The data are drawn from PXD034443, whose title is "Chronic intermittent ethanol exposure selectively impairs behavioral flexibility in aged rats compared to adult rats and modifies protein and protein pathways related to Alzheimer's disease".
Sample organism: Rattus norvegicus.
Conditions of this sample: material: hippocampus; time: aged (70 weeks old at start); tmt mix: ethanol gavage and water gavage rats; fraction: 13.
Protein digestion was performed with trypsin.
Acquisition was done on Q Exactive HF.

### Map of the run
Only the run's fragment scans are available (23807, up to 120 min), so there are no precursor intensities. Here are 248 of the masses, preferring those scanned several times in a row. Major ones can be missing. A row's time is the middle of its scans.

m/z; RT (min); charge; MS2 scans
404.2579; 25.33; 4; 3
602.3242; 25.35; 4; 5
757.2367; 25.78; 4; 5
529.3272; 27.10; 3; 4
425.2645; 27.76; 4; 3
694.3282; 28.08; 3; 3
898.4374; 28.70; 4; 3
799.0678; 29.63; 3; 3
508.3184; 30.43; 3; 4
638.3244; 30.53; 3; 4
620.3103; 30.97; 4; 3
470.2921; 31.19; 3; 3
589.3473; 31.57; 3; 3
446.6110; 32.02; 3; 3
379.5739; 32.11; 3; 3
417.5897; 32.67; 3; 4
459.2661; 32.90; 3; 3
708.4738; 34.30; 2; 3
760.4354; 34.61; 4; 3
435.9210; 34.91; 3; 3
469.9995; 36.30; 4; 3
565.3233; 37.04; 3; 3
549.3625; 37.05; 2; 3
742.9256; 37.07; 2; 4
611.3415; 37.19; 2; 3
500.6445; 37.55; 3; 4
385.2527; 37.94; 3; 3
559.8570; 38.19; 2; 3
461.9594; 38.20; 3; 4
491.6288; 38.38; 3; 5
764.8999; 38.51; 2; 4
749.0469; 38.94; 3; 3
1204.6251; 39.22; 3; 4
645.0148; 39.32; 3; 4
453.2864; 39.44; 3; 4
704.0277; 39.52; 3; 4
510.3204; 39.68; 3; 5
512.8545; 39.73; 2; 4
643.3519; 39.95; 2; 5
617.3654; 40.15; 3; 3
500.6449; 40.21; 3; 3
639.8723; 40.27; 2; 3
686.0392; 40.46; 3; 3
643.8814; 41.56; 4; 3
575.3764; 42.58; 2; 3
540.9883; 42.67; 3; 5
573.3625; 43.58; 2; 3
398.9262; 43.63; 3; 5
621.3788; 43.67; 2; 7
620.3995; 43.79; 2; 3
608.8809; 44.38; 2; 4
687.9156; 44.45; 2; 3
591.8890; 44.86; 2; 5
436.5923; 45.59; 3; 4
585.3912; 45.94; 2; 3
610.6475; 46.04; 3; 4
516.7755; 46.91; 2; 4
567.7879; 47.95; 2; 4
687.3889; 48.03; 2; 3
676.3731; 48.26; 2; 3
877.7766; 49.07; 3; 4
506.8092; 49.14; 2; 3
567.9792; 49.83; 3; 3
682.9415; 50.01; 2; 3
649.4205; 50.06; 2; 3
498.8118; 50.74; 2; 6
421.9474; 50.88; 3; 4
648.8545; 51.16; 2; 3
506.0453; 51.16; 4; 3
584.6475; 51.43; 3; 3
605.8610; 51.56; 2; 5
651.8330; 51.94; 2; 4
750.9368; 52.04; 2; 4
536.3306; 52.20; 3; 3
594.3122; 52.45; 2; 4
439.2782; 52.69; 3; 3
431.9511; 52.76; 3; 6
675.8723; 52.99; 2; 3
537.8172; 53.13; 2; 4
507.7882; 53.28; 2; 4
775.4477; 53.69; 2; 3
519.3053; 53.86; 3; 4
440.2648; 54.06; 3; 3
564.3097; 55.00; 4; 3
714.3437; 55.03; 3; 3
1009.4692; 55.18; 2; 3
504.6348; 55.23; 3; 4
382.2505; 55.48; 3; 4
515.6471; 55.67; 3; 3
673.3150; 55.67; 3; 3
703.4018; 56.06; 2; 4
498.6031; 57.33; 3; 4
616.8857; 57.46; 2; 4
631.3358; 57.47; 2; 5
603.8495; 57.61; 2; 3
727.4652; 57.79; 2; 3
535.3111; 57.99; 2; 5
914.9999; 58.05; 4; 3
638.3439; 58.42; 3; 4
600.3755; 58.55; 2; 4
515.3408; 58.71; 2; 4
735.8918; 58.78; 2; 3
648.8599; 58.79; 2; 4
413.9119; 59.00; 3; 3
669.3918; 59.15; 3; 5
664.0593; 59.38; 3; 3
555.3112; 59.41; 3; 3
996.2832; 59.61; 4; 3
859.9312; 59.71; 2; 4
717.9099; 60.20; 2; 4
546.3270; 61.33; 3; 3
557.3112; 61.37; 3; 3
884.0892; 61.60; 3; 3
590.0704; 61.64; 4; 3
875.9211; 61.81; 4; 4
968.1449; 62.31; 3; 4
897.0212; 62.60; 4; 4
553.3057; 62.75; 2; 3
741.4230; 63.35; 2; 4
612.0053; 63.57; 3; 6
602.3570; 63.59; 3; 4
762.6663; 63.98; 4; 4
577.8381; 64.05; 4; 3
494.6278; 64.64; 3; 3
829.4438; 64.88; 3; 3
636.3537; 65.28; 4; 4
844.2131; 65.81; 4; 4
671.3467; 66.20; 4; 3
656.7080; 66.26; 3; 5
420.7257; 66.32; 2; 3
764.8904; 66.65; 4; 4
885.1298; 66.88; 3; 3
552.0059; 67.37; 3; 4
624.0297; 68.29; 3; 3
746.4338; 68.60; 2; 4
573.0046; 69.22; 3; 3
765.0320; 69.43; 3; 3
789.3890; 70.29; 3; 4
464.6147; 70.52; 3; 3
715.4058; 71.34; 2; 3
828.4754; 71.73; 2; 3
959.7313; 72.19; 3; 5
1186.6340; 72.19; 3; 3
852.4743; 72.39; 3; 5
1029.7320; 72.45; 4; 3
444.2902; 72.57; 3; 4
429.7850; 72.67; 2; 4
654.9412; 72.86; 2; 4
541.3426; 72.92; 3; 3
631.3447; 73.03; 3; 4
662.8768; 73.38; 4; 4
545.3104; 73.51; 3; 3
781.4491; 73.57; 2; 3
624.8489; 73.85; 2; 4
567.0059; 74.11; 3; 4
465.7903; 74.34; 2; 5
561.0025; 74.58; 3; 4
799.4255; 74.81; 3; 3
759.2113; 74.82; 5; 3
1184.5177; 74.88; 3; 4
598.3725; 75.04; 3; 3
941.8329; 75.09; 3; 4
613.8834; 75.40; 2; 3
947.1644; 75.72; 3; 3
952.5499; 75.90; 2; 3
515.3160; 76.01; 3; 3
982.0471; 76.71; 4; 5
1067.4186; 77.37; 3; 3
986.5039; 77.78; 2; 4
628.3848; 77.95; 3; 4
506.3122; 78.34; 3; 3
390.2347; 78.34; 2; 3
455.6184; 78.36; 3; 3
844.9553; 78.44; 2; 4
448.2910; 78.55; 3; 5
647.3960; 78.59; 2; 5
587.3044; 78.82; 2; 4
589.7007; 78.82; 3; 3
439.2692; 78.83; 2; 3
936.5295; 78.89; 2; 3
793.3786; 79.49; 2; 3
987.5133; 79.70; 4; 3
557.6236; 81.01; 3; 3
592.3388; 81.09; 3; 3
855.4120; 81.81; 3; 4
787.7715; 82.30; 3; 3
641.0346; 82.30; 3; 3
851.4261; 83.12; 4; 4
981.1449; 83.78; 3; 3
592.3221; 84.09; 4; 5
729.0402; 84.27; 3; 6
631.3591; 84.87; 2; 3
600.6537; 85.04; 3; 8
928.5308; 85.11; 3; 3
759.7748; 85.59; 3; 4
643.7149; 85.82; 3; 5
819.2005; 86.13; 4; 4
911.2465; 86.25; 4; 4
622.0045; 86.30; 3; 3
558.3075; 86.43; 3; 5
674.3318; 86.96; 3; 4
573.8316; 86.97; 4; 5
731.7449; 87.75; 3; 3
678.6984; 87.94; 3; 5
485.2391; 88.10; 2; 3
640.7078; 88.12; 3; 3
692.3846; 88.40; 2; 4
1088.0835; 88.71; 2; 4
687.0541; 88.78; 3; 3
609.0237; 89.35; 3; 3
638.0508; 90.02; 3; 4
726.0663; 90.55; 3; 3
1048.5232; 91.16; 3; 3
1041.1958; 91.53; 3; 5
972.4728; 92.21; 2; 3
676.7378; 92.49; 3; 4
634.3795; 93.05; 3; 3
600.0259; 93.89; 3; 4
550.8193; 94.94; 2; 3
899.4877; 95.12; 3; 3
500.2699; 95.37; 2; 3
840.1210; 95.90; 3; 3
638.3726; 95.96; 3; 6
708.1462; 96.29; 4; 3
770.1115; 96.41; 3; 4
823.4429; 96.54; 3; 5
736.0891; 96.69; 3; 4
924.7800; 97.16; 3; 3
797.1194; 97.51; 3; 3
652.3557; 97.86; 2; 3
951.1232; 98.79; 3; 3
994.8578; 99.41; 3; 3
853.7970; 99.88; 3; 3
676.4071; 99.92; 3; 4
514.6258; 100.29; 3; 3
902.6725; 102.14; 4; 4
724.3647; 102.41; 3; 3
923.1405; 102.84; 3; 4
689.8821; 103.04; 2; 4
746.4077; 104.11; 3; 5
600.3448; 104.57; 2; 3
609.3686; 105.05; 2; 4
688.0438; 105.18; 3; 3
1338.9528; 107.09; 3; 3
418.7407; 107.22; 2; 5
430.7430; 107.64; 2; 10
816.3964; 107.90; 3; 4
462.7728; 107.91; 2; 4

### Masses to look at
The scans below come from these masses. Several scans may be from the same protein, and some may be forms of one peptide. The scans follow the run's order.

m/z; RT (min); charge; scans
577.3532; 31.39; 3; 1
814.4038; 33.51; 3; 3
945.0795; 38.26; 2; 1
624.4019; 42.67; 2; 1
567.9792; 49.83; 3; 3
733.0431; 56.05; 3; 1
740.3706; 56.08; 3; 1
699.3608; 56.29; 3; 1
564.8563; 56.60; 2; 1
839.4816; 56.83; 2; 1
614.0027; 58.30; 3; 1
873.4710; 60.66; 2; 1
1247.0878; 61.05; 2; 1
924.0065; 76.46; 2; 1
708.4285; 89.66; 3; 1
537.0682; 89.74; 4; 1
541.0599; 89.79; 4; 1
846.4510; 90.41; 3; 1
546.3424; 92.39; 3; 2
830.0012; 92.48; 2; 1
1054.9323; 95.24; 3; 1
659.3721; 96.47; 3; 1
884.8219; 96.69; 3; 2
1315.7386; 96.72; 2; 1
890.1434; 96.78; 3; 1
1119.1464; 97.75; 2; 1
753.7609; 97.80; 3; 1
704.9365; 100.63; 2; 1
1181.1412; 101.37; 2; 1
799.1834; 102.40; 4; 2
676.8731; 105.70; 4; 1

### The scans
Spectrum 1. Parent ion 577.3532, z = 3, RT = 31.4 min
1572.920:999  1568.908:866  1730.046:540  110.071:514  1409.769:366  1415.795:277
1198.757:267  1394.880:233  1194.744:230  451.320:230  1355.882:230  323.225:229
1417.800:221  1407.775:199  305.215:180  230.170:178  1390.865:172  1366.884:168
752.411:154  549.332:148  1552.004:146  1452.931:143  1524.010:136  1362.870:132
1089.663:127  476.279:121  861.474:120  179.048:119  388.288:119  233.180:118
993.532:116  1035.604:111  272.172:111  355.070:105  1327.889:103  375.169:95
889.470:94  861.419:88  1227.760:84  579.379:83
Marked peaks:
mz,ion
179.048,y1
305.215,intact tag
375.169,y3
993.532,y6
1327.889,a4
1355.882,b4
1452.931,b5
1524.010,a6
1552.004,b6
1730.046,precursor
Potential peptides: {"[TMTpro]-K[TMTpro]K[TMTpro]GEPVC[Carbamidomethyl]": 0.90}
Protein: a variant or close relative of Ribosome-binding protein 1 (Rrbp1, F1M853)

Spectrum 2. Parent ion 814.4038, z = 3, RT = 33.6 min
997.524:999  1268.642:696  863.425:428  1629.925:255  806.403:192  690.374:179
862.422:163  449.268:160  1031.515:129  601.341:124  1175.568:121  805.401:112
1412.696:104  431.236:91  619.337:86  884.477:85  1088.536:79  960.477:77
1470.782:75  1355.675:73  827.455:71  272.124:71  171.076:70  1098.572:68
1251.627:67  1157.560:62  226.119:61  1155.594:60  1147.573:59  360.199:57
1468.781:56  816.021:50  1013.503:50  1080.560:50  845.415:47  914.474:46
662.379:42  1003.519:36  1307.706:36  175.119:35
Marked peaks:
mz,ion
175.119,y1
360.199,y3
431.236,y4
449.268,b2
601.341,y6
619.337,b4
662.379,a5
690.374,b5
805.401,b6
862.422,b7
Potential peptides: {"[TMTpro]-GSP[Oxidation]GADGPAGSP[Oxidation]GTP[Oxidation]GPQGIAGQR": 0.25, "[TMTpro]-GSP[Oxidation]GADGP[Oxidation]AGSPGTP[Oxidation]GPQGIAGQR": 0.05}
Protein: Collagen alpha-1(I) chain (Col1a1, P02454), if the peptide is right

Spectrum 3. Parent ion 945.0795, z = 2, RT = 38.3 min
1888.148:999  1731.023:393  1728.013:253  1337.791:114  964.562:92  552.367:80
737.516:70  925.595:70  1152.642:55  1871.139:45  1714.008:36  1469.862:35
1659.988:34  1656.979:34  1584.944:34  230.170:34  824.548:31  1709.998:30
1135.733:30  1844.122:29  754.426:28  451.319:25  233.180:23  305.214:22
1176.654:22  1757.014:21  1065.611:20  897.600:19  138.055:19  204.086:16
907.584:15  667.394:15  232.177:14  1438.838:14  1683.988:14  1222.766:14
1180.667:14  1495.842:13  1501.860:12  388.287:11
Marked peaks:
mz,ion
305.214,intact tag
451.319,y1
552.367,y2
667.394,y3
737.516,b1
754.426,y4
824.548,b2
897.600,a3
907.584,b3-H2O
925.595,b3
964.562,y6
1065.611,y7
1135.733,b5
1152.642,y8
1222.766,b6
1337.791,b7
1438.838,b8
Potential peptides: {"[TMTpro]-K[TMTpro]STPLSDTK[TMTpro]": 0.99}
Protein: Microtubule-associated protein 1B (Map1b, P15205)

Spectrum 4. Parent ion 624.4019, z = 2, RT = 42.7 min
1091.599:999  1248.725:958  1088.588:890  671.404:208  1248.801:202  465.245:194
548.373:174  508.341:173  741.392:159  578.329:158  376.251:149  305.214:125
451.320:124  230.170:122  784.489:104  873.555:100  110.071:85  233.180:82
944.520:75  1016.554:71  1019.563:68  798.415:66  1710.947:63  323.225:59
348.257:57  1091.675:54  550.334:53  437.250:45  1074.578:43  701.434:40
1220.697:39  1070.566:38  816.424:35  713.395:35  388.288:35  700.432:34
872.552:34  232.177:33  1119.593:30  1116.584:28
Marked peaks:
mz,ion
305.214,intact tag
348.257,a1
376.251,b1
451.320,y1
548.373,y2
700.432,b5
872.552,y6
Potential peptides: {"[TMTpro]-AGLGPPK[TMTpro]": 0.85}
Protein: MAX network transcriptional repressor (Mnt, A0ABK0M8B1)

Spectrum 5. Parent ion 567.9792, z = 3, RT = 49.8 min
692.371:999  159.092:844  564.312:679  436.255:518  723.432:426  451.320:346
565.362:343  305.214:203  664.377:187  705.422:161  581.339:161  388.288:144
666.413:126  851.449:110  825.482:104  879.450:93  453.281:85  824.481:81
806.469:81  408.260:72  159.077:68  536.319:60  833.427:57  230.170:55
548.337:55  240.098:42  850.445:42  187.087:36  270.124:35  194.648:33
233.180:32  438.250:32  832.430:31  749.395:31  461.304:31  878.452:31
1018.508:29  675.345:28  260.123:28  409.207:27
Marked peaks:
mz,ion
159.077,internal TG
159.092,imm(W)
260.123,internal TGT
305.214,intact tag
408.260,a1
436.255,b1
451.320,y1
536.319,a2
548.337,y2-NH3
564.312,b2
565.362,y2
664.377,a3
666.413,y3
675.345,b3-NH3
692.371,b3
705.422,y4-H2O
723.432,y4
806.469,y5-H2O
824.481,y5
878.452,b4
1018.508,b6-H2O
Potential peptides: {"[TMTpro]-MQQWTGTNK[TMTpro]": 0.99}
Protein: Microtubule-associated protein 1B (Map1b, P15205)

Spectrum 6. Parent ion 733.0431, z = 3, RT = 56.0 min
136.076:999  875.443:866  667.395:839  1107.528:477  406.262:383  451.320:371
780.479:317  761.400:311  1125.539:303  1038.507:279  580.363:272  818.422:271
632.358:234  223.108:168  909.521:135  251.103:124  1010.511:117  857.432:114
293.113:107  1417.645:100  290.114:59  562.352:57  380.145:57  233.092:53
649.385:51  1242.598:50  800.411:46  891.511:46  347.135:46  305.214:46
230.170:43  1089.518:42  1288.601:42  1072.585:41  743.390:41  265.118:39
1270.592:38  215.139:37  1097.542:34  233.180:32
Marked peaks:
mz,ion
136.076,imm(Y)
223.108,internal YS-CO
233.092,internal YS-H2O
251.103,internal YS
265.118,internal YE-CO
293.113,internal YE
305.214,intact tag
380.145,internal SYE
406.262,b1
451.320,y1
562.352,y2-H2O
580.363,y2
632.358,b3
649.385,y3-H2O
667.395,y3
743.390,b4-H2O
761.400,b4
780.479,y4
800.411,b5-H2O
818.422,b5
857.432,b6-H2O
875.443,b6
891.511,y5-H2O
909.521,y5
1010.511,a7
1038.507,b7
1072.585,y6
1097.542,a8
1107.528,b8-H2O
1125.539,b8
1270.592,b9-H2O
1288.601,b9
1417.645,b10
Potential peptides: {"[TMTpro]-TPEEGGYSYEISEK[TMTpro]": 0.99}
Protein: Microtubule-associated protein 1B (Map1b, P15205)

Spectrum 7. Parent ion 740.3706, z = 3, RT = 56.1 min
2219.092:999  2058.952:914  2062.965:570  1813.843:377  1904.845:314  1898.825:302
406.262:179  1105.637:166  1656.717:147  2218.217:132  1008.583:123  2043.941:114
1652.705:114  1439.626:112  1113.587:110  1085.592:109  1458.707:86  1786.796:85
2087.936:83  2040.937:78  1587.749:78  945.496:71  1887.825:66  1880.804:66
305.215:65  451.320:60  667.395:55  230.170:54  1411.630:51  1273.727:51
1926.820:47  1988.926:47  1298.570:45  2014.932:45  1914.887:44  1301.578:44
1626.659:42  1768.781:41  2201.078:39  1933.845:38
Marked peaks:
mz,ion
305.215,intact tag
406.262,b1
451.320,y1
667.395,y3
1411.630,a10
1439.626,b10
1458.707,y10
1587.749,y11
1768.781,b13
1813.843,y13
2219.092,precursor
Potential peptides: {"[TMTpro]-TPEEGGYSYEISEK[TMTpro] plus a sodium ion in place of a proton (+21.982 Da), site not determined": 0.40}
Protein: Microtubule-associated protein 1B (Map1b, P15205), if the peptide is right

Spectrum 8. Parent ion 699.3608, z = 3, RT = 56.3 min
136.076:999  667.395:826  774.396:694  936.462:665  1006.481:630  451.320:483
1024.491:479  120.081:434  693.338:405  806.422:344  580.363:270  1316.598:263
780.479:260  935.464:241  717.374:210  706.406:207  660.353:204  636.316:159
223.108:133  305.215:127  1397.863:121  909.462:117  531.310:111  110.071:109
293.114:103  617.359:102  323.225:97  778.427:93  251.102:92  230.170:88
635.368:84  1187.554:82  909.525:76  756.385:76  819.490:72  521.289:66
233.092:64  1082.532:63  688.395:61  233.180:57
Compared with scan 6, this peptide measures about 101.05 Da lighter. Shared peaks include scan 6's y1, y2, y3, y4 and y5. Shifted by that mass: that scan's b3 to 531.310 (b2 here), b4 to 660.353 (b3 here), b5 to 717.374 (b4 here), b6 to 774.396 (b5 here), b8 to 1024.491 (b7 here).
Marked peaks:
mz,ion
136.076,imm(Y)
223.108,internal YS-CO
233.092,internal YS-H2O
251.102,internal YS
293.114,internal YE
305.215,intact tag
451.320,y1
531.310,b2
580.363,y2
660.353,b3
667.395,y3
717.374,b4
756.385,b5-H2O
774.396,b5
780.479,y4
909.525,y5
1006.481,b7-H2O
1024.491,b7
1187.554,b8
1316.598,b9
Potential peptides: {"[TMTpro]-PEEGGYSYEISEK[TMTpro]": 0.99}
Protein: Microtubule-associated protein 1B (Map1b, P15205)

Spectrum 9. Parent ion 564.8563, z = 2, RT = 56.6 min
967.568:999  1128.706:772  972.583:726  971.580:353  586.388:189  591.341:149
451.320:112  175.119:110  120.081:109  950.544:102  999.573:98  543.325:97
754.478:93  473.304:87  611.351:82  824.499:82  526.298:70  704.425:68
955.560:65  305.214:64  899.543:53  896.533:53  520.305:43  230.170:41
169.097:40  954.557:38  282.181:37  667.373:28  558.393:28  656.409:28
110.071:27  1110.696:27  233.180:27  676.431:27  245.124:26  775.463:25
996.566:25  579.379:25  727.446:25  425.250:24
Marked peaks:
mz,ion
175.119,y1
245.124,y2-NH3
305.214,intact tag
473.304,b2
526.298,y5-NH3
543.325,y5
558.393,a3
586.388,b3
656.409,y6
727.446,y7
754.478,b5
1128.706,precursor
Potential peptides: {"[TMTpro]-PALPALSR": 0.90}
Protein: Mitochondrial fission regulator 1-like (Mtfr1l, Q5XII9)

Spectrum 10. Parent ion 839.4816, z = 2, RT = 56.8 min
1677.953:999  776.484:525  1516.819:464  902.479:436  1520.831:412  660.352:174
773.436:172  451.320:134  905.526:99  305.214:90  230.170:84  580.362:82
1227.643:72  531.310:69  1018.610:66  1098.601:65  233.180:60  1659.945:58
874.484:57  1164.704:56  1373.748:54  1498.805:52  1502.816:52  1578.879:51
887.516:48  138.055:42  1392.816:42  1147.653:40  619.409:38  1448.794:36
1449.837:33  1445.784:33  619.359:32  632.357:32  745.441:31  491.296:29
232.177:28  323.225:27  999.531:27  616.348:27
Marked peaks:
mz,ion
305.214,intact tag
451.320,y1
531.310,b2
580.362,y2
632.357,a3
660.352,b3
745.441,a4
773.436,b4
776.484,y4
874.484,a5
887.516,y5-H2O
902.479,b5
905.526,y5
999.531,b6
1018.610,y6
1098.601,b7
1147.653,y7
1227.643,b8
1677.953,precursor
Potential peptides: {"[TMTpro]-PEELEPVEK[TMTpro]": 0.99}
Protein: Microtubule-associated protein 1B (Map1b, P15205)

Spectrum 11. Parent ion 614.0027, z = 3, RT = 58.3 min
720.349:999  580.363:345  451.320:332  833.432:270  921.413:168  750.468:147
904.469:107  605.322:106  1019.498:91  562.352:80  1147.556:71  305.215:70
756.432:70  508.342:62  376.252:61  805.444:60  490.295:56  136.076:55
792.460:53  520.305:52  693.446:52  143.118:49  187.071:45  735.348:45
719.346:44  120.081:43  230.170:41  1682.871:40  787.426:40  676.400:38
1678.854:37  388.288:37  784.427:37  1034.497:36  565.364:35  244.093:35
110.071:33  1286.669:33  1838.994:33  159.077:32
Marked peaks:
mz,ion
159.077,internal AD-CO
187.071,internal AD
244.093,internal DAG
305.215,intact tag
376.252,b1
451.320,y1
490.295,b2
562.352,y2-H2O
580.363,y2
605.322,b3
693.446,y3
720.349,b4
750.468,y4
805.444,a5
833.432,b5
904.469,b6
1019.498,b7
1147.556,b9
Potential peptides: {"[TMTpro]-ANDDLADAGLEK[TMTpro]": 0.99}
Protein: Ras-related GTP-binding protein (Rragc, A0ABK0LH83)

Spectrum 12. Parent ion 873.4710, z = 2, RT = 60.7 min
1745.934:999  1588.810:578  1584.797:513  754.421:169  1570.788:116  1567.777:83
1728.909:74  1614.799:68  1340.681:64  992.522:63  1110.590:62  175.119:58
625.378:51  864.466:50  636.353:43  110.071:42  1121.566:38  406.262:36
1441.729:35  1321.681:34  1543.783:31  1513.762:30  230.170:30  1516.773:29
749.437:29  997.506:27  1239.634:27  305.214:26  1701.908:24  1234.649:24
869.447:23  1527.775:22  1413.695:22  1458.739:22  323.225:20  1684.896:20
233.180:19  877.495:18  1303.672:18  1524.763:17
Marked peaks:
mz,ion
110.071,imm(H)
175.119,y1
305.214,intact tag
406.262,b1
625.378,y5
636.353,b3
749.437,b4
754.421,y6
864.466,precursor-H2O²⁺
869.447,y7
877.495,b5
992.522,b6
997.506,y8
1110.590,y9
1121.566,b7
1234.649,b8
1239.634,y10
1303.672,b9-H2O
1321.681,b9
1340.681,y11
1458.739,b10
1745.934,precursor
Potential peptides: {"[TMTpro]-TTELQDELSHLR": 0.99}
Protein: Mitochondrial fission regulator 1-like (Mtfr1l, Q5XII9)

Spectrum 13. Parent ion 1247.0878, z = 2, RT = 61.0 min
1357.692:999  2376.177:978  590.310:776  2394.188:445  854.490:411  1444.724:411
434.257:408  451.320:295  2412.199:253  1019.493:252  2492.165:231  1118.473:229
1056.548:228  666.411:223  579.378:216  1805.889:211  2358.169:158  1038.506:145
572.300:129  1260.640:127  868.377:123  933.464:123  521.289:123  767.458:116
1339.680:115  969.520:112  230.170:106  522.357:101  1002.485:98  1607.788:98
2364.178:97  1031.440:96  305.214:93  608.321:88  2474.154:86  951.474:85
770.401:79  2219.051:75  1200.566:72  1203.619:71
Marked peaks:
mz,ion
305.214,intact tag
434.257,b1
451.320,y1
521.289,b2
522.357,y2
579.378,y3
590.310,b3-H3PO4
666.411,y4
767.458,y5
854.490,y6
868.377,b5-H2O
951.474,b6-H3PO4
969.520,y7
1031.440,b6-H2O
1038.506,b7-H3PO4
1056.548,y8
1118.473,b7-H2O
1203.619,y9
1260.640,y10
1339.680,y11-H2O
1357.692,y11
1444.724,y12
1607.788,y13
1805.889,y15
Potential peptides: {"[TMTpro]-ESS[Phospho]PTYSPGFSDSTSGAK[TMTpro]": 0.98}
Protein: Microtubule-associated protein 1B (Map1b, P15205)

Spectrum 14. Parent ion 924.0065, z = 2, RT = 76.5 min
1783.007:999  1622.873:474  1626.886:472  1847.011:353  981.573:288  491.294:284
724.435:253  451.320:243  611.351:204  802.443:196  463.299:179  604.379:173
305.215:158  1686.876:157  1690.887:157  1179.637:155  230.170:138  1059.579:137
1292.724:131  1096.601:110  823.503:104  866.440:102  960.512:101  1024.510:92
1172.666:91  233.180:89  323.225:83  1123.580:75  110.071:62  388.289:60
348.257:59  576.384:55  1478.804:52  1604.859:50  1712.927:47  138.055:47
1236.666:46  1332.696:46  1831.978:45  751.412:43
Marked peaks:
mz,ion
305.215,intact tag
451.320,y1
463.299,a1
491.294,b1
576.384,a2
604.379,b2
611.351,y2
724.435,y3
751.412,b3
802.443,b4-CH4SO
823.503,y4
866.440,b4
960.512,b6-CH4SO
981.573,y6
1024.510,b6
1059.579,b7-CH4SO
1096.601,y7
1123.580,b7
1172.666,b8-CH4SO
1179.637,y8-CH4SO
1236.666,b8
1292.724,y9-CH4SO
1332.696,b9-CH4SO
1847.011,precursor
Potential peptides: {"[TMTpro]-WLM[Oxidation]DGTVLC[Carbamidomethyl]K[TMTpro]": 0.99}
Protein: Transgelin-3 (Tagln3, P37805)

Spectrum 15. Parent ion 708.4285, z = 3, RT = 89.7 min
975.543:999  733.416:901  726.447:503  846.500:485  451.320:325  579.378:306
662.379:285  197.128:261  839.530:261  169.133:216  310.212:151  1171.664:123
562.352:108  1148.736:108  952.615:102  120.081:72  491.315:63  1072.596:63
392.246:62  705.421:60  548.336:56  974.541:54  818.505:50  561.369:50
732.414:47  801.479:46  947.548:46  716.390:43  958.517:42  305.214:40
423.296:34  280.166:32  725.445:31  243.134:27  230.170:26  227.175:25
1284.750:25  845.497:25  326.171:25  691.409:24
Marked peaks:
mz,ion
120.081,imm(F)
169.133,internal PV-CO
197.128,internal PV
227.175,internal IL
243.134,internal IE
305.214,intact tag
310.212,internal PVI
326.171,internal EPV
392.246,b1
423.296,internal PVIL
451.320,y1
491.315,b2
548.336,b3
561.369,y2-H2O
562.352,y2-NH3
579.378,y2
662.379,b4
705.421,a5
716.390,b5-NH3
726.447,y3
733.416,b5
818.505,a6
839.530,y4
846.500,b6
947.548,a7
952.615,y5
958.517,b7-NH3
975.543,b7
1072.596,b8
1148.736,y7
1171.664,b9
1284.750,b10
Potential peptides: {"[TMTpro]-SVGNAIEPVILFQK[TMTpro]": 0.99}
Protein: Microtubule-associated protein 1B (Map1b, P15205)

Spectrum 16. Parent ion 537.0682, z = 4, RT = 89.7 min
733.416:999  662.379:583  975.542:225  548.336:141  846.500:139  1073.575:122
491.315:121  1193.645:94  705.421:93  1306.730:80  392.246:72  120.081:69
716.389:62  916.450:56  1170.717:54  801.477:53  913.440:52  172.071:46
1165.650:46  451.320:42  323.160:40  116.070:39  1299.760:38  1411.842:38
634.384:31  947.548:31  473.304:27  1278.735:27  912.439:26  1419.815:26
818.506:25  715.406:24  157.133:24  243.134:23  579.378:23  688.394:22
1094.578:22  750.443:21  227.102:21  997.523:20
Against scan 15, this peptide measures about 21.98 Da heavier. Shared peaks include scan 15's b1, b2, b3, b4, b5, b6, y1 and y2. Shifted by that mass: scan 15's b7 to 997.523, b8 to 1094.578, b9 to 1193.645, b10 to 1306.730.
Marked peaks:
mz,ion
120.081,imm(F)
172.071,internal GN
392.246,b1
451.320,y1
473.304,b2-H2O
491.315,b2
548.336,b3
579.378,y2
634.384,a4
662.379,b4
705.421,a5
715.406,b5-H2O
716.389,b5-NH3
733.416,b5
818.506,a6
846.500,b6
997.523,b7
1094.578,b8
1165.650,a9
1193.645,b9
1278.735,a10
1299.760,y8
1306.730,b10
1419.815,b11
Potential peptides: {"[TMTpro]-SVGNAIEPVILFQK[TMTpro] with a sodium ion in place of a proton (+21.982 Da) (unlocalised)": 0.90}
Protein: Microtubule-associated protein 1B (Map1b, P15205)

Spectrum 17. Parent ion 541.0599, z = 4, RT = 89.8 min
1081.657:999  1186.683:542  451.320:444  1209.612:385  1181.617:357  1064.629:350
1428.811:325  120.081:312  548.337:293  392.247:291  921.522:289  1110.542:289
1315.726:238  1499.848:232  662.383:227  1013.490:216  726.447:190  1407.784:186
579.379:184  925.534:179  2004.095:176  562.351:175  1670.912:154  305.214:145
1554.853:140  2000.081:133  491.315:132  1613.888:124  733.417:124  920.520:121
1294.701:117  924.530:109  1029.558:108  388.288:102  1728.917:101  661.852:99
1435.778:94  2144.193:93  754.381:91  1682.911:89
Relative to scan 15, this peptide measures about 37.95 Da heavier. The peaks in common include that scan's b1, b2, b3, b4, b5, y1, y2 and y3. Moved by the same mass: scan 15's b7 to 1013.490, b8 to 1110.542, b9 to 1209.612.
Marked peaks:
mz,ion
120.081,imm(F)
305.214,intact tag
392.247,b1
451.320,y1
491.315,b2
548.337,b3
562.351,y2-NH3
579.379,y2
662.383,b4
726.447,y3
733.417,b5
1013.490,b7
1110.542,b8
1181.617,a9
1209.612,b9
1315.726,y8
1407.784,a11
1428.811,y9
1435.778,b11
1499.848,y10
1613.888,y11
1670.912,y12
Potential peptides: {"[TMTpro]-SVGNAIEPVILFQK[TMTpro] + a calcium ion in place of two protons (+37.947 Da) (site open)": 0.90}
Protein: Microtubule-associated protein 1B (Map1b, P15205)

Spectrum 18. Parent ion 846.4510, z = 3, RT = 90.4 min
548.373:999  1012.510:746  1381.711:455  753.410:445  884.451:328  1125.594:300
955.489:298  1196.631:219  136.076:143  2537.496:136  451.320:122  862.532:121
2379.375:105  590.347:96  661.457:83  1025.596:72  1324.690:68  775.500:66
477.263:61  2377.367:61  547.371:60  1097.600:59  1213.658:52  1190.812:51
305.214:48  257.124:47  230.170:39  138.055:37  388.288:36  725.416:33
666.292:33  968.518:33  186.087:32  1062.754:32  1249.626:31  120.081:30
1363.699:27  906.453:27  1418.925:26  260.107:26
Marked peaks:
mz,ion
136.076,imm(Y)
186.087,internal QG
257.124,internal AQG
260.107,internal MAG
305.214,intact tag
451.320,y1
477.263,b2
548.373,y2
590.347,b3
661.457,y3
725.416,a4
753.410,b4
775.500,y4
862.532,y5
884.451,b5
955.489,b6
1012.510,b7
1025.596,y6
1097.600,a8
1125.594,b8
1196.631,b9
1213.658,y8
1324.690,b10
1363.699,b11-H2O
1381.711,b11
Potential peptides: {"[TMTpro]-GDLYMAGLAQGMYSNLPK[TMTpro]": 0.99}
Protein: RCG20754, isoform CRA_a (rCG_20754, A6JEB7)

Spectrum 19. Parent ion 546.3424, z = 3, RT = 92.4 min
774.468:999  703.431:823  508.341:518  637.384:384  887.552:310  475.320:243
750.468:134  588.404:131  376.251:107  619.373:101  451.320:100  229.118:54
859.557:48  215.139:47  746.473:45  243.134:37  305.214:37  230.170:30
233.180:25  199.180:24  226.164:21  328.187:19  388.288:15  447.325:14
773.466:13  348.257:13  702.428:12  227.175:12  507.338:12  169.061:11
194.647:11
Marked peaks:
mz,ion
199.180,internal LL-CO
215.139,internal LE-CO
226.164,y1²⁺
227.175,internal LL
229.118,internal LD
243.134,internal LE
305.214,intact tag
328.187,internal VLD
348.257,a1
376.251,b1
447.325,a2
451.320,y1
475.320,b2
508.341,y2
588.404,b3
619.373,y3-H2O
637.384,y3
703.431,b4
746.473,a5
750.468,y4
774.468,b5
859.557,a6
887.552,b6
Potential peptides: {"[TMTpro]-AVLDALLEGK[TMTpro]": 0.99}
Protein: Microtubule-associated protein 1B (Map1b, P15205) (or a close relative)

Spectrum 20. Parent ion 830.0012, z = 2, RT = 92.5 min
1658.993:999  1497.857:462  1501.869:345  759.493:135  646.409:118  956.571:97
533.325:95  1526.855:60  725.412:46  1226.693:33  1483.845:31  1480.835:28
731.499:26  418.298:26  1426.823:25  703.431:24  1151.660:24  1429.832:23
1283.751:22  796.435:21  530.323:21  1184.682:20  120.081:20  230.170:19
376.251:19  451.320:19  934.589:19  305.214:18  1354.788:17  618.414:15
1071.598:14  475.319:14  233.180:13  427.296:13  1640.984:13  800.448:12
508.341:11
Marked peaks:
mz,ion
305.214,intact tag
376.251,b1
451.320,y1
475.319,b2
508.341,y2
703.431,b4
956.571,y6
1071.598,y7
1151.660,b8
1184.682,y8
1283.751,y9
1658.993,precursor
Potential peptides: {"[TMTpro]-AVLDALLEGK[TMTpro], carrying a sodium ion in place of a proton (+21.982 Da) at an undetermined site": 0.40}
Protein: Microtubule-associated protein 1B (Map1b, P15205) (or a close relative), if the peptide is right

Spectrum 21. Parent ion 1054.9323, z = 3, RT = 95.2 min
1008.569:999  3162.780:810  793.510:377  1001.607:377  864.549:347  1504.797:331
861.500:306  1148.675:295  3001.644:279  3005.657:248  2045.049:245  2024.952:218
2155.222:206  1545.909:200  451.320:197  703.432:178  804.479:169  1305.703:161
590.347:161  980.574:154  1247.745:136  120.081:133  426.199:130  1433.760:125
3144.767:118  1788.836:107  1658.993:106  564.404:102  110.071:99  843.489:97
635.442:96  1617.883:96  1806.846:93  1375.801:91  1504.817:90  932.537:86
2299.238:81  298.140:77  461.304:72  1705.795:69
Marked peaks:
mz,ion
110.071,imm(H)
120.081,imm(F)
298.140,internal PEA
426.199,internal PEAQ
451.320,y1
461.304,b2
564.404,y2
590.347,b3
635.442,y3
703.432,b4
793.510,y5
804.479,b5
843.489,b6-H2O
861.500,b6
864.549,y6
980.574,a7
1001.607,y7
1008.569,b7
1148.675,y8
1247.745,y9
1305.703,b10
1375.801,y10
1433.760,b11
1504.797,b12
1545.909,y12
1617.883,b13
1658.993,y13
2155.222,y18
2299.238,b19
3162.780,precursor
Potential peptides: {"[TMTpro]-GVEITGFPEAQALGLQVFHAGTALK[TMTpro]": 0.99}
Protein: Trifunctional purine biosynthetic protein adenosine-3 (Gart, A6JLG8)

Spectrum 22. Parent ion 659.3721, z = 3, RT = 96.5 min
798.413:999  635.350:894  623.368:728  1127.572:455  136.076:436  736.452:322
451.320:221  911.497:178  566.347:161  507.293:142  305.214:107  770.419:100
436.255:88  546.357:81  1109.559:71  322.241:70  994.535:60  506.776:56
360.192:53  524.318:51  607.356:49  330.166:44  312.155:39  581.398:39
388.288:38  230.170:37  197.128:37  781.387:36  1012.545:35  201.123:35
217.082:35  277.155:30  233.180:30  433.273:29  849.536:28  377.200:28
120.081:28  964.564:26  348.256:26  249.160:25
Marked peaks:
mz,ion
136.076,imm(Y)
217.082,internal TD
249.160,internal YL-CO
277.155,internal YL
305.214,intact tag
312.155,internal LTD-H2O
330.166,internal LTD
436.255,b1
451.320,y1
507.293,b2
566.347,y2
607.356,a3
623.368,y3
635.350,b3
736.452,y4
770.419,a4
781.387,b4-NH3
798.413,b4
849.536,y5
911.497,b5
964.564,y6
994.535,b6-H2O
1012.545,b6
1109.559,b7-H2O
1127.572,b7
Potential peptides: {"[TMTpro]-MAQYLTDILGDK[TMTpro]": 0.99}
Protein: Phosphoinositide phospholipase C (Plch2, A0A8I6GLE1)

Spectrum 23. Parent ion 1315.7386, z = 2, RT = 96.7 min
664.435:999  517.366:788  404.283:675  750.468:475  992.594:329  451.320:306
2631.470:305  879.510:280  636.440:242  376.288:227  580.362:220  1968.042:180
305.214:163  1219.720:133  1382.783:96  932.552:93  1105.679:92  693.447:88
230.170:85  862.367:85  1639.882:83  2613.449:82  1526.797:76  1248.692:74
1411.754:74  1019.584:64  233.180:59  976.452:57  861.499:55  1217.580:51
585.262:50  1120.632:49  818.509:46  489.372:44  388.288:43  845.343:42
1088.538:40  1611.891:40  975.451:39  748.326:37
Marked peaks:
mz,ion
305.214,intact tag
376.288,a1
404.283,b1
451.320,y1
489.372,a2
517.366,b2
580.362,y2
585.262,internal PGNSTQ
636.440,a3
664.435,b3
693.447,y3
750.468,y4
818.509,b5
861.499,y5-H2O
879.510,y5
932.552,b6
992.594,y6
1019.584,b7
1105.679,y7
1120.632,b8
1219.720,y8
1248.692,b9
1382.783,y9
1411.754,b10
1611.891,y11
Potential peptides: {"[TMTpro]-VLFPGNSTQYNILEGLEK[TMTpro]": 0.99}
Protein: Microtubule-associated protein 1B (Map1b, P15205)

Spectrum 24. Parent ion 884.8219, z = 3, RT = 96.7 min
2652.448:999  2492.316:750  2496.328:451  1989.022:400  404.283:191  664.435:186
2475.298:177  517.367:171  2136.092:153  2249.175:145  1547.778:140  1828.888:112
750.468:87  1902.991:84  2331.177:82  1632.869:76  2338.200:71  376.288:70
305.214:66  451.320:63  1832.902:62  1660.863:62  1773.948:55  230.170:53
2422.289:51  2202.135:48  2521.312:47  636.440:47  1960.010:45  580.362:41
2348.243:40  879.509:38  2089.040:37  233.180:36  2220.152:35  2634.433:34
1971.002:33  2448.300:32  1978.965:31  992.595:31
Marked peaks: nothing assigned
Potential peptides: no reliable match

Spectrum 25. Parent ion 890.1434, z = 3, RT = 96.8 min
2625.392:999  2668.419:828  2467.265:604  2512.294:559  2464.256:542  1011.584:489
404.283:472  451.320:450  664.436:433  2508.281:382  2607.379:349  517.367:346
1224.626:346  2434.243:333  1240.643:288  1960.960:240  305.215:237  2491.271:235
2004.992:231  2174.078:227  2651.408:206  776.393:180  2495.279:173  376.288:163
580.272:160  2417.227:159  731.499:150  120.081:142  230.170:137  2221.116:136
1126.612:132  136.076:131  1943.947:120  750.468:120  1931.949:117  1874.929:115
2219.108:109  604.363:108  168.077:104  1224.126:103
Marked peaks:
mz,ion
120.081,imm(F)
136.076,imm(Y)
305.215,intact tag
376.288,a1
404.283,b1
451.320,y1
517.367,b2
664.436,b3
750.468,y4
1240.643,y8-NH3
2004.992,y15
2668.419,precursor
Potential peptides: {"[TMTpro]-VLFPGNSTQYNILEGLEK[TMTpro] + a calcium ion in place of two protons (+37.947 Da) (site open)": 0.40}
Protein: Microtubule-associated protein 1B (Map1b, P15205), if the peptide is right

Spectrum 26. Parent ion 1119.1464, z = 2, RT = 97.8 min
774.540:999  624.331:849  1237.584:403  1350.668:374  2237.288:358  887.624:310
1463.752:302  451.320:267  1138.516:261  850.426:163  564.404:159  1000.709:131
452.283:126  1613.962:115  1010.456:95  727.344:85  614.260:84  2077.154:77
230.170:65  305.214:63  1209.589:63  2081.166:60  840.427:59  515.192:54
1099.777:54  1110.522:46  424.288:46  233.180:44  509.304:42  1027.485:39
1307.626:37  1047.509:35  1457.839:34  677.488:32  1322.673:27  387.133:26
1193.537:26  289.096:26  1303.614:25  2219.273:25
Marked peaks:
mz,ion
289.096,internal C[Carbamidomethyl]Q
305.214,intact tag
387.133,internal PEC[Carbamidomethyl]
424.288,a1
451.320,y1
452.283,b1
509.304,b2
515.192,internal PEC[Carbamidomethyl]Q
564.404,y2
614.260,internal PEC[Carbamidomethyl]QV
624.331,b3
677.488,y3
727.344,internal PEC[Carbamidomethyl]QVI
774.540,y4
850.426,b5
887.624,y5
1000.709,y6
1010.456,b6
1099.777,y7
1110.522,a7
1138.516,b7
1209.589,a8
1237.584,b8
1322.673,a9
1350.668,b9
1463.752,b10
1613.962,y11
2237.288,precursor
Potential peptides: {"[TMTpro]-FGDPEC[Carbamidomethyl]QVILPLLK[TMTpro]": 0.99}
Protein: Trifunctional purine biosynthetic protein adenosine-3 (Gart, A6JLG8)

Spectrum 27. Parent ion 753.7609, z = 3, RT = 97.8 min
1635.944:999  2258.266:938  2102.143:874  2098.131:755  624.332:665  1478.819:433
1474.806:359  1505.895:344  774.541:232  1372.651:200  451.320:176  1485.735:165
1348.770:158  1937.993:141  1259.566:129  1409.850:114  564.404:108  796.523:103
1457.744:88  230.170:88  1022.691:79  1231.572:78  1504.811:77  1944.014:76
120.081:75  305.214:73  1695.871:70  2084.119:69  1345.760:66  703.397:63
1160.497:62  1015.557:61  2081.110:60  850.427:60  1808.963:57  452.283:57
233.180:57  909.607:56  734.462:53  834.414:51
Marked peaks: nothing assigned
Potential peptides: not identified

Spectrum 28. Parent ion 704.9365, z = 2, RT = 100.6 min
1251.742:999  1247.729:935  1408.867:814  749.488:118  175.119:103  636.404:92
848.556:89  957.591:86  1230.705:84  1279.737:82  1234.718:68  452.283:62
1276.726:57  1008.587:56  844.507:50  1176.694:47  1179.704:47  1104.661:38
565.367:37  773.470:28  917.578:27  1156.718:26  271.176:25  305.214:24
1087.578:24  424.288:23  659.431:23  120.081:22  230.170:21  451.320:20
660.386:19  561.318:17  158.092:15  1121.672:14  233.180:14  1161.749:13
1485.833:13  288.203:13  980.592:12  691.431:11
Marked peaks:
mz,ion
120.081,imm(F)
158.092,y1-NH3
175.119,y1
271.176,y2-NH3
288.203,y2
305.214,intact tag
424.288,a1
452.283,b1
561.318,y4
565.367,b2
636.404,b3
660.386,y5
749.488,b4
773.470,y6
844.507,y7
848.556,b5
957.591,y8
980.592,a6
1008.587,b6
1121.672,b7
1408.867,precursor
Potential peptides: {"[TMTpro]-FLALVC[Carbamidomethyl]ILR": 0.99}
Protein: Ras-related GTP-binding protein (Rragc, A0ABK0LH83)

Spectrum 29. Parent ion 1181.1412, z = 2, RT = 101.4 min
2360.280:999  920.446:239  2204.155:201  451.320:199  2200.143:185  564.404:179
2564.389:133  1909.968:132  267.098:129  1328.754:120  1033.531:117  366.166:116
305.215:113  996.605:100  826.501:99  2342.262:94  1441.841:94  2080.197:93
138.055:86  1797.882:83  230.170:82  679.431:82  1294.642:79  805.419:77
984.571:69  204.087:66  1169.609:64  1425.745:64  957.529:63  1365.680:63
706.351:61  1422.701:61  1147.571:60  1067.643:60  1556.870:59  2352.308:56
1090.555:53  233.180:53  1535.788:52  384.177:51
Marked peaks:
mz,ion
305.215,intact tag
451.320,y1
564.404,y2
679.431,y3
706.351,b4
805.419,b5
826.501,y4
920.446,b6
996.605,y6
1033.531,b7
1067.643,y7
1090.555,b8
1147.571,b9
1294.642,b10
1328.754,y10
1365.680,b11
1422.701,b12
1441.841,y11
1535.788,b13
1556.870,y12
1797.882,b15
Potential peptides: {"[TMTpro]-PGC[Carbamidomethyl]SVDLGGFAGLFDLK[TMTpro]": 0.99}
Protein: Trifunctional purine biosynthetic protein adenosine-3 (Gart, A6JLG8)

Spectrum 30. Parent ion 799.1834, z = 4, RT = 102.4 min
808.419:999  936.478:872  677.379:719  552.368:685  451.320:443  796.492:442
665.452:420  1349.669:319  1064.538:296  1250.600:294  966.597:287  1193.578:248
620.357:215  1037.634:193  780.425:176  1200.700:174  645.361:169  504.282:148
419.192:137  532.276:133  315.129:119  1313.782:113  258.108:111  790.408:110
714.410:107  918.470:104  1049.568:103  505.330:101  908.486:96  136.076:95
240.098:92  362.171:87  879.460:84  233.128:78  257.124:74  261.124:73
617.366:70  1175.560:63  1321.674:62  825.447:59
Marked peaks:
mz,ion
136.076,imm(Y)
233.128,internal PY-CO
240.098,internal QE-H2O
257.124,internal QQ
258.108,internal QE
261.124,internal PY
315.129,internal QEG
362.171,internal PYT
419.192,internal PYTG
451.320,y1
505.330,b2
532.276,internal PYTGI
552.368,y2
620.357,b3
645.361,internal PYTGIL
665.452,y3
677.379,b4
780.425,a5
790.408,b5-H2O
796.492,y4
808.419,b5
908.486,a6
918.470,b6-H2O
936.478,b6
966.597,y6
1037.634,y7
1064.538,b7
1175.560,b8-H2O
1193.578,b8
1200.700,y8
1250.600,b9
1313.782,y9
1321.674,a10
1349.669,b10
Potential peptides: {"[TMTpro]-TVDGMQQEGVPYTGILYAGIMLTK[TMTpro]": 0.99}
Protein: Trifunctional purine biosynthetic protein adenosine-3 (Gart, A6JLG8)

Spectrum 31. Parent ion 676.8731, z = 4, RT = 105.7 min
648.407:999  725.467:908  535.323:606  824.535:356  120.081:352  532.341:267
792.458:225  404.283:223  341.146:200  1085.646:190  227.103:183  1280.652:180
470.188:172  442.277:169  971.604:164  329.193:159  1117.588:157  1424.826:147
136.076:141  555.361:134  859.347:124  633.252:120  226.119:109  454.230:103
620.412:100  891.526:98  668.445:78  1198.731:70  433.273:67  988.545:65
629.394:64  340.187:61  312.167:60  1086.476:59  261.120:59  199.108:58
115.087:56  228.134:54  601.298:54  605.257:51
Marked peaks:
mz,ion
120.081,imm(F)
136.076,imm(Y)
199.108,internal PE-CO
226.119,internal PQ
227.103,internal PE
228.134,internal IN
312.167,y3-NH3
329.193,y3
340.187,internal PEI
341.146,internal PQD
404.283,b1
442.277,y4
454.230,internal IPQD
470.188,internal PQDE
535.323,b2
555.361,y5
601.298,internal PEINF
620.412,a3
633.252,internal PQDEY
648.407,b3
668.445,y6
725.467,y7
824.535,y8
971.604,y9
988.545,b6
1085.646,y10
1117.588,b7
1198.731,y11
1280.652,b8
1424.826,y13
Potential peptides: {"[TMTpro]-VMIPQDEYPEINFVGLLIGPR": 0.99}
Protein: Splicing factor 1 (Sf1, F1LM37)

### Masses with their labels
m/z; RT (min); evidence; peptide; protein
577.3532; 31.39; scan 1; [TMTpro]-K[TMTpro]K[TMTpro]GEPVC[Carbamidomethyl]; a variant or close relative of Rrbp1
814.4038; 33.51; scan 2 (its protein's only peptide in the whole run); [TMTpro]-GSP[Oxidation]GADGPAGSP[Oxidation]GTP[Oxidation]GPQGIAGQR (only a guess); Col1a1, if the peptide is right (rests on one peptide)
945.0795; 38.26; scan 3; [TMTpro]-K[TMTpro]STPLSDTK[TMTpro]; Map1b
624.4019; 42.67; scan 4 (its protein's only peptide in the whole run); [TMTpro]-AGLGPPK[TMTpro]; Mnt (rests on one peptide)
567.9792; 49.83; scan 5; [TMTpro]-MQQWTGTNK[TMTpro]; Map1b
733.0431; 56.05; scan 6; [TMTpro]-TPEEGGYSYEISEK[TMTpro]; Map1b
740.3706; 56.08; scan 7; [TMTpro]-TPEEGGYSYEISEK[TMTpro] with a sodium ion in place of a proton (+21.982 Da); the site is not settled (only a guess); Map1b, if the peptide is right
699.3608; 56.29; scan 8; [TMTpro]-PEEGGYSYEISEK[TMTpro]; Map1b
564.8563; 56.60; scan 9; [TMTpro]-PALPALSR; Mtfr1l
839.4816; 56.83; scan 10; [TMTpro]-PEELEPVEK[TMTpro]; Map1b
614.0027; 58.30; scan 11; [TMTpro]-ANDDLADAGLEK[TMTpro]; Rragc
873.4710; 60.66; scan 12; [TMTpro]-TTELQDELSHLR; Mtfr1l
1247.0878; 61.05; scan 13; [TMTpro]-ESS[Phospho]PTYSPGFSDSTSGAK[TMTpro]; Map1b
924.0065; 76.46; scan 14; [TMTpro]-WLM[Oxidation]DGTVLC[Carbamidomethyl]K[TMTpro]; Tagln3
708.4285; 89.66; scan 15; [TMTpro]-SVGNAIEPVILFQK[TMTpro]; Map1b
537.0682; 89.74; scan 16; [TMTpro]-SVGNAIEPVILFQK[TMTpro] with a sodium ion in place of a proton (+21.982 Da) (unlocalised); Map1b
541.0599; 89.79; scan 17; [TMTpro]-SVGNAIEPVILFQK[TMTpro] + a calcium ion in place of two protons (+37.947 Da) (site open); Map1b
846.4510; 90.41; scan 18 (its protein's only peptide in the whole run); [TMTpro]-GDLYMAGLAQGMYSNLPK[TMTpro]; RCG20754, isoform CRA_a (A6JEB7) (rests on one peptide)
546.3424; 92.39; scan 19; [TMTpro]-AVLDALLEGK[TMTpro]; Map1b (or a close relative)
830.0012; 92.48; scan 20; [TMTpro]-AVLDALLEGK[TMTpro] + a sodium ion in place of a proton (+21.982 Da) (site open) (only a guess); Map1b (or a close relative), if the peptide is right
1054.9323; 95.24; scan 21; [TMTpro]-GVEITGFPEAQALGLQVFHAGTALK[TMTpro]; Gart
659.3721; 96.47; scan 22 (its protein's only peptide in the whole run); [TMTpro]-MAQYLTDILGDK[TMTpro]; Plch2 (rests on one peptide)
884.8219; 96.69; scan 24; unknown; -
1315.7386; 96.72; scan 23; [TMTpro]-VLFPGNSTQYNILEGLEK[TMTpro]; Map1b
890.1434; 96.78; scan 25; [TMTpro]-VLFPGNSTQYNILEGLEK[TMTpro] + a calcium ion in place of two protons (+37.947 Da) (site open) (only a guess); Map1b, if the peptide is right
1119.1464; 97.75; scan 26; [TMTpro]-FGDPEC[Carbamidomethyl]QVILPLLK[TMTpro]; Gart
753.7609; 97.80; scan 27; unknown; -
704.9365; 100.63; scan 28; [TMTpro]-FLALVC[Carbamidomethyl]ILR; Rragc
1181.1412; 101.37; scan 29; [TMTpro]-PGC[Carbamidomethyl]SVDLGGFAGLFDLK[TMTpro]; Gart
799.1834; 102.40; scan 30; [TMTpro]-TVDGMQQEGVPYTGILYAGIMLTK[TMTpro]; Gart
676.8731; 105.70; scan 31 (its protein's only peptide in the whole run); [TMTpro]-VMIPQDEYPEINFVGLLIGPR; Sf1 (rests on one peptide)

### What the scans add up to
- Scans 3, 5, 6, 8, 10, 13, 15, 16, 17, 19 and 23: 9 peptides of Microtubule-associated protein 1B (Map1b, P15205). These scans cover residues 401-414, 438-446, 487-504, 739-747, 902-910, 1784-1801, 1942-1955 and 2393-2402 of its 2461 residues. 1 of the peptides could also come from a close relative. Scans 7, 20 and 25 may belong here too.
- Scans 9 and 12: 2 peptides of Mitochondrial fission regulator 1-like (Mtfr1l, Q5XII9). These scans cover residues 117-136 of its 289 residues.
- Scans 11 and 28: 2 peptides of Ras-related GTP-binding protein (Rragc, A0ABK0LH83). These scans cover residues 233-244 and 368-376 of its 433 residues.
- Scans 21, 26, 29 and 30: 4 peptides of Trifunctional purine biosynthetic protein adenosine-3 (Gart, A6JLG8). These scans cover residues 258-281, 293-306, 351-375 and 464-480 of its 1010 residues.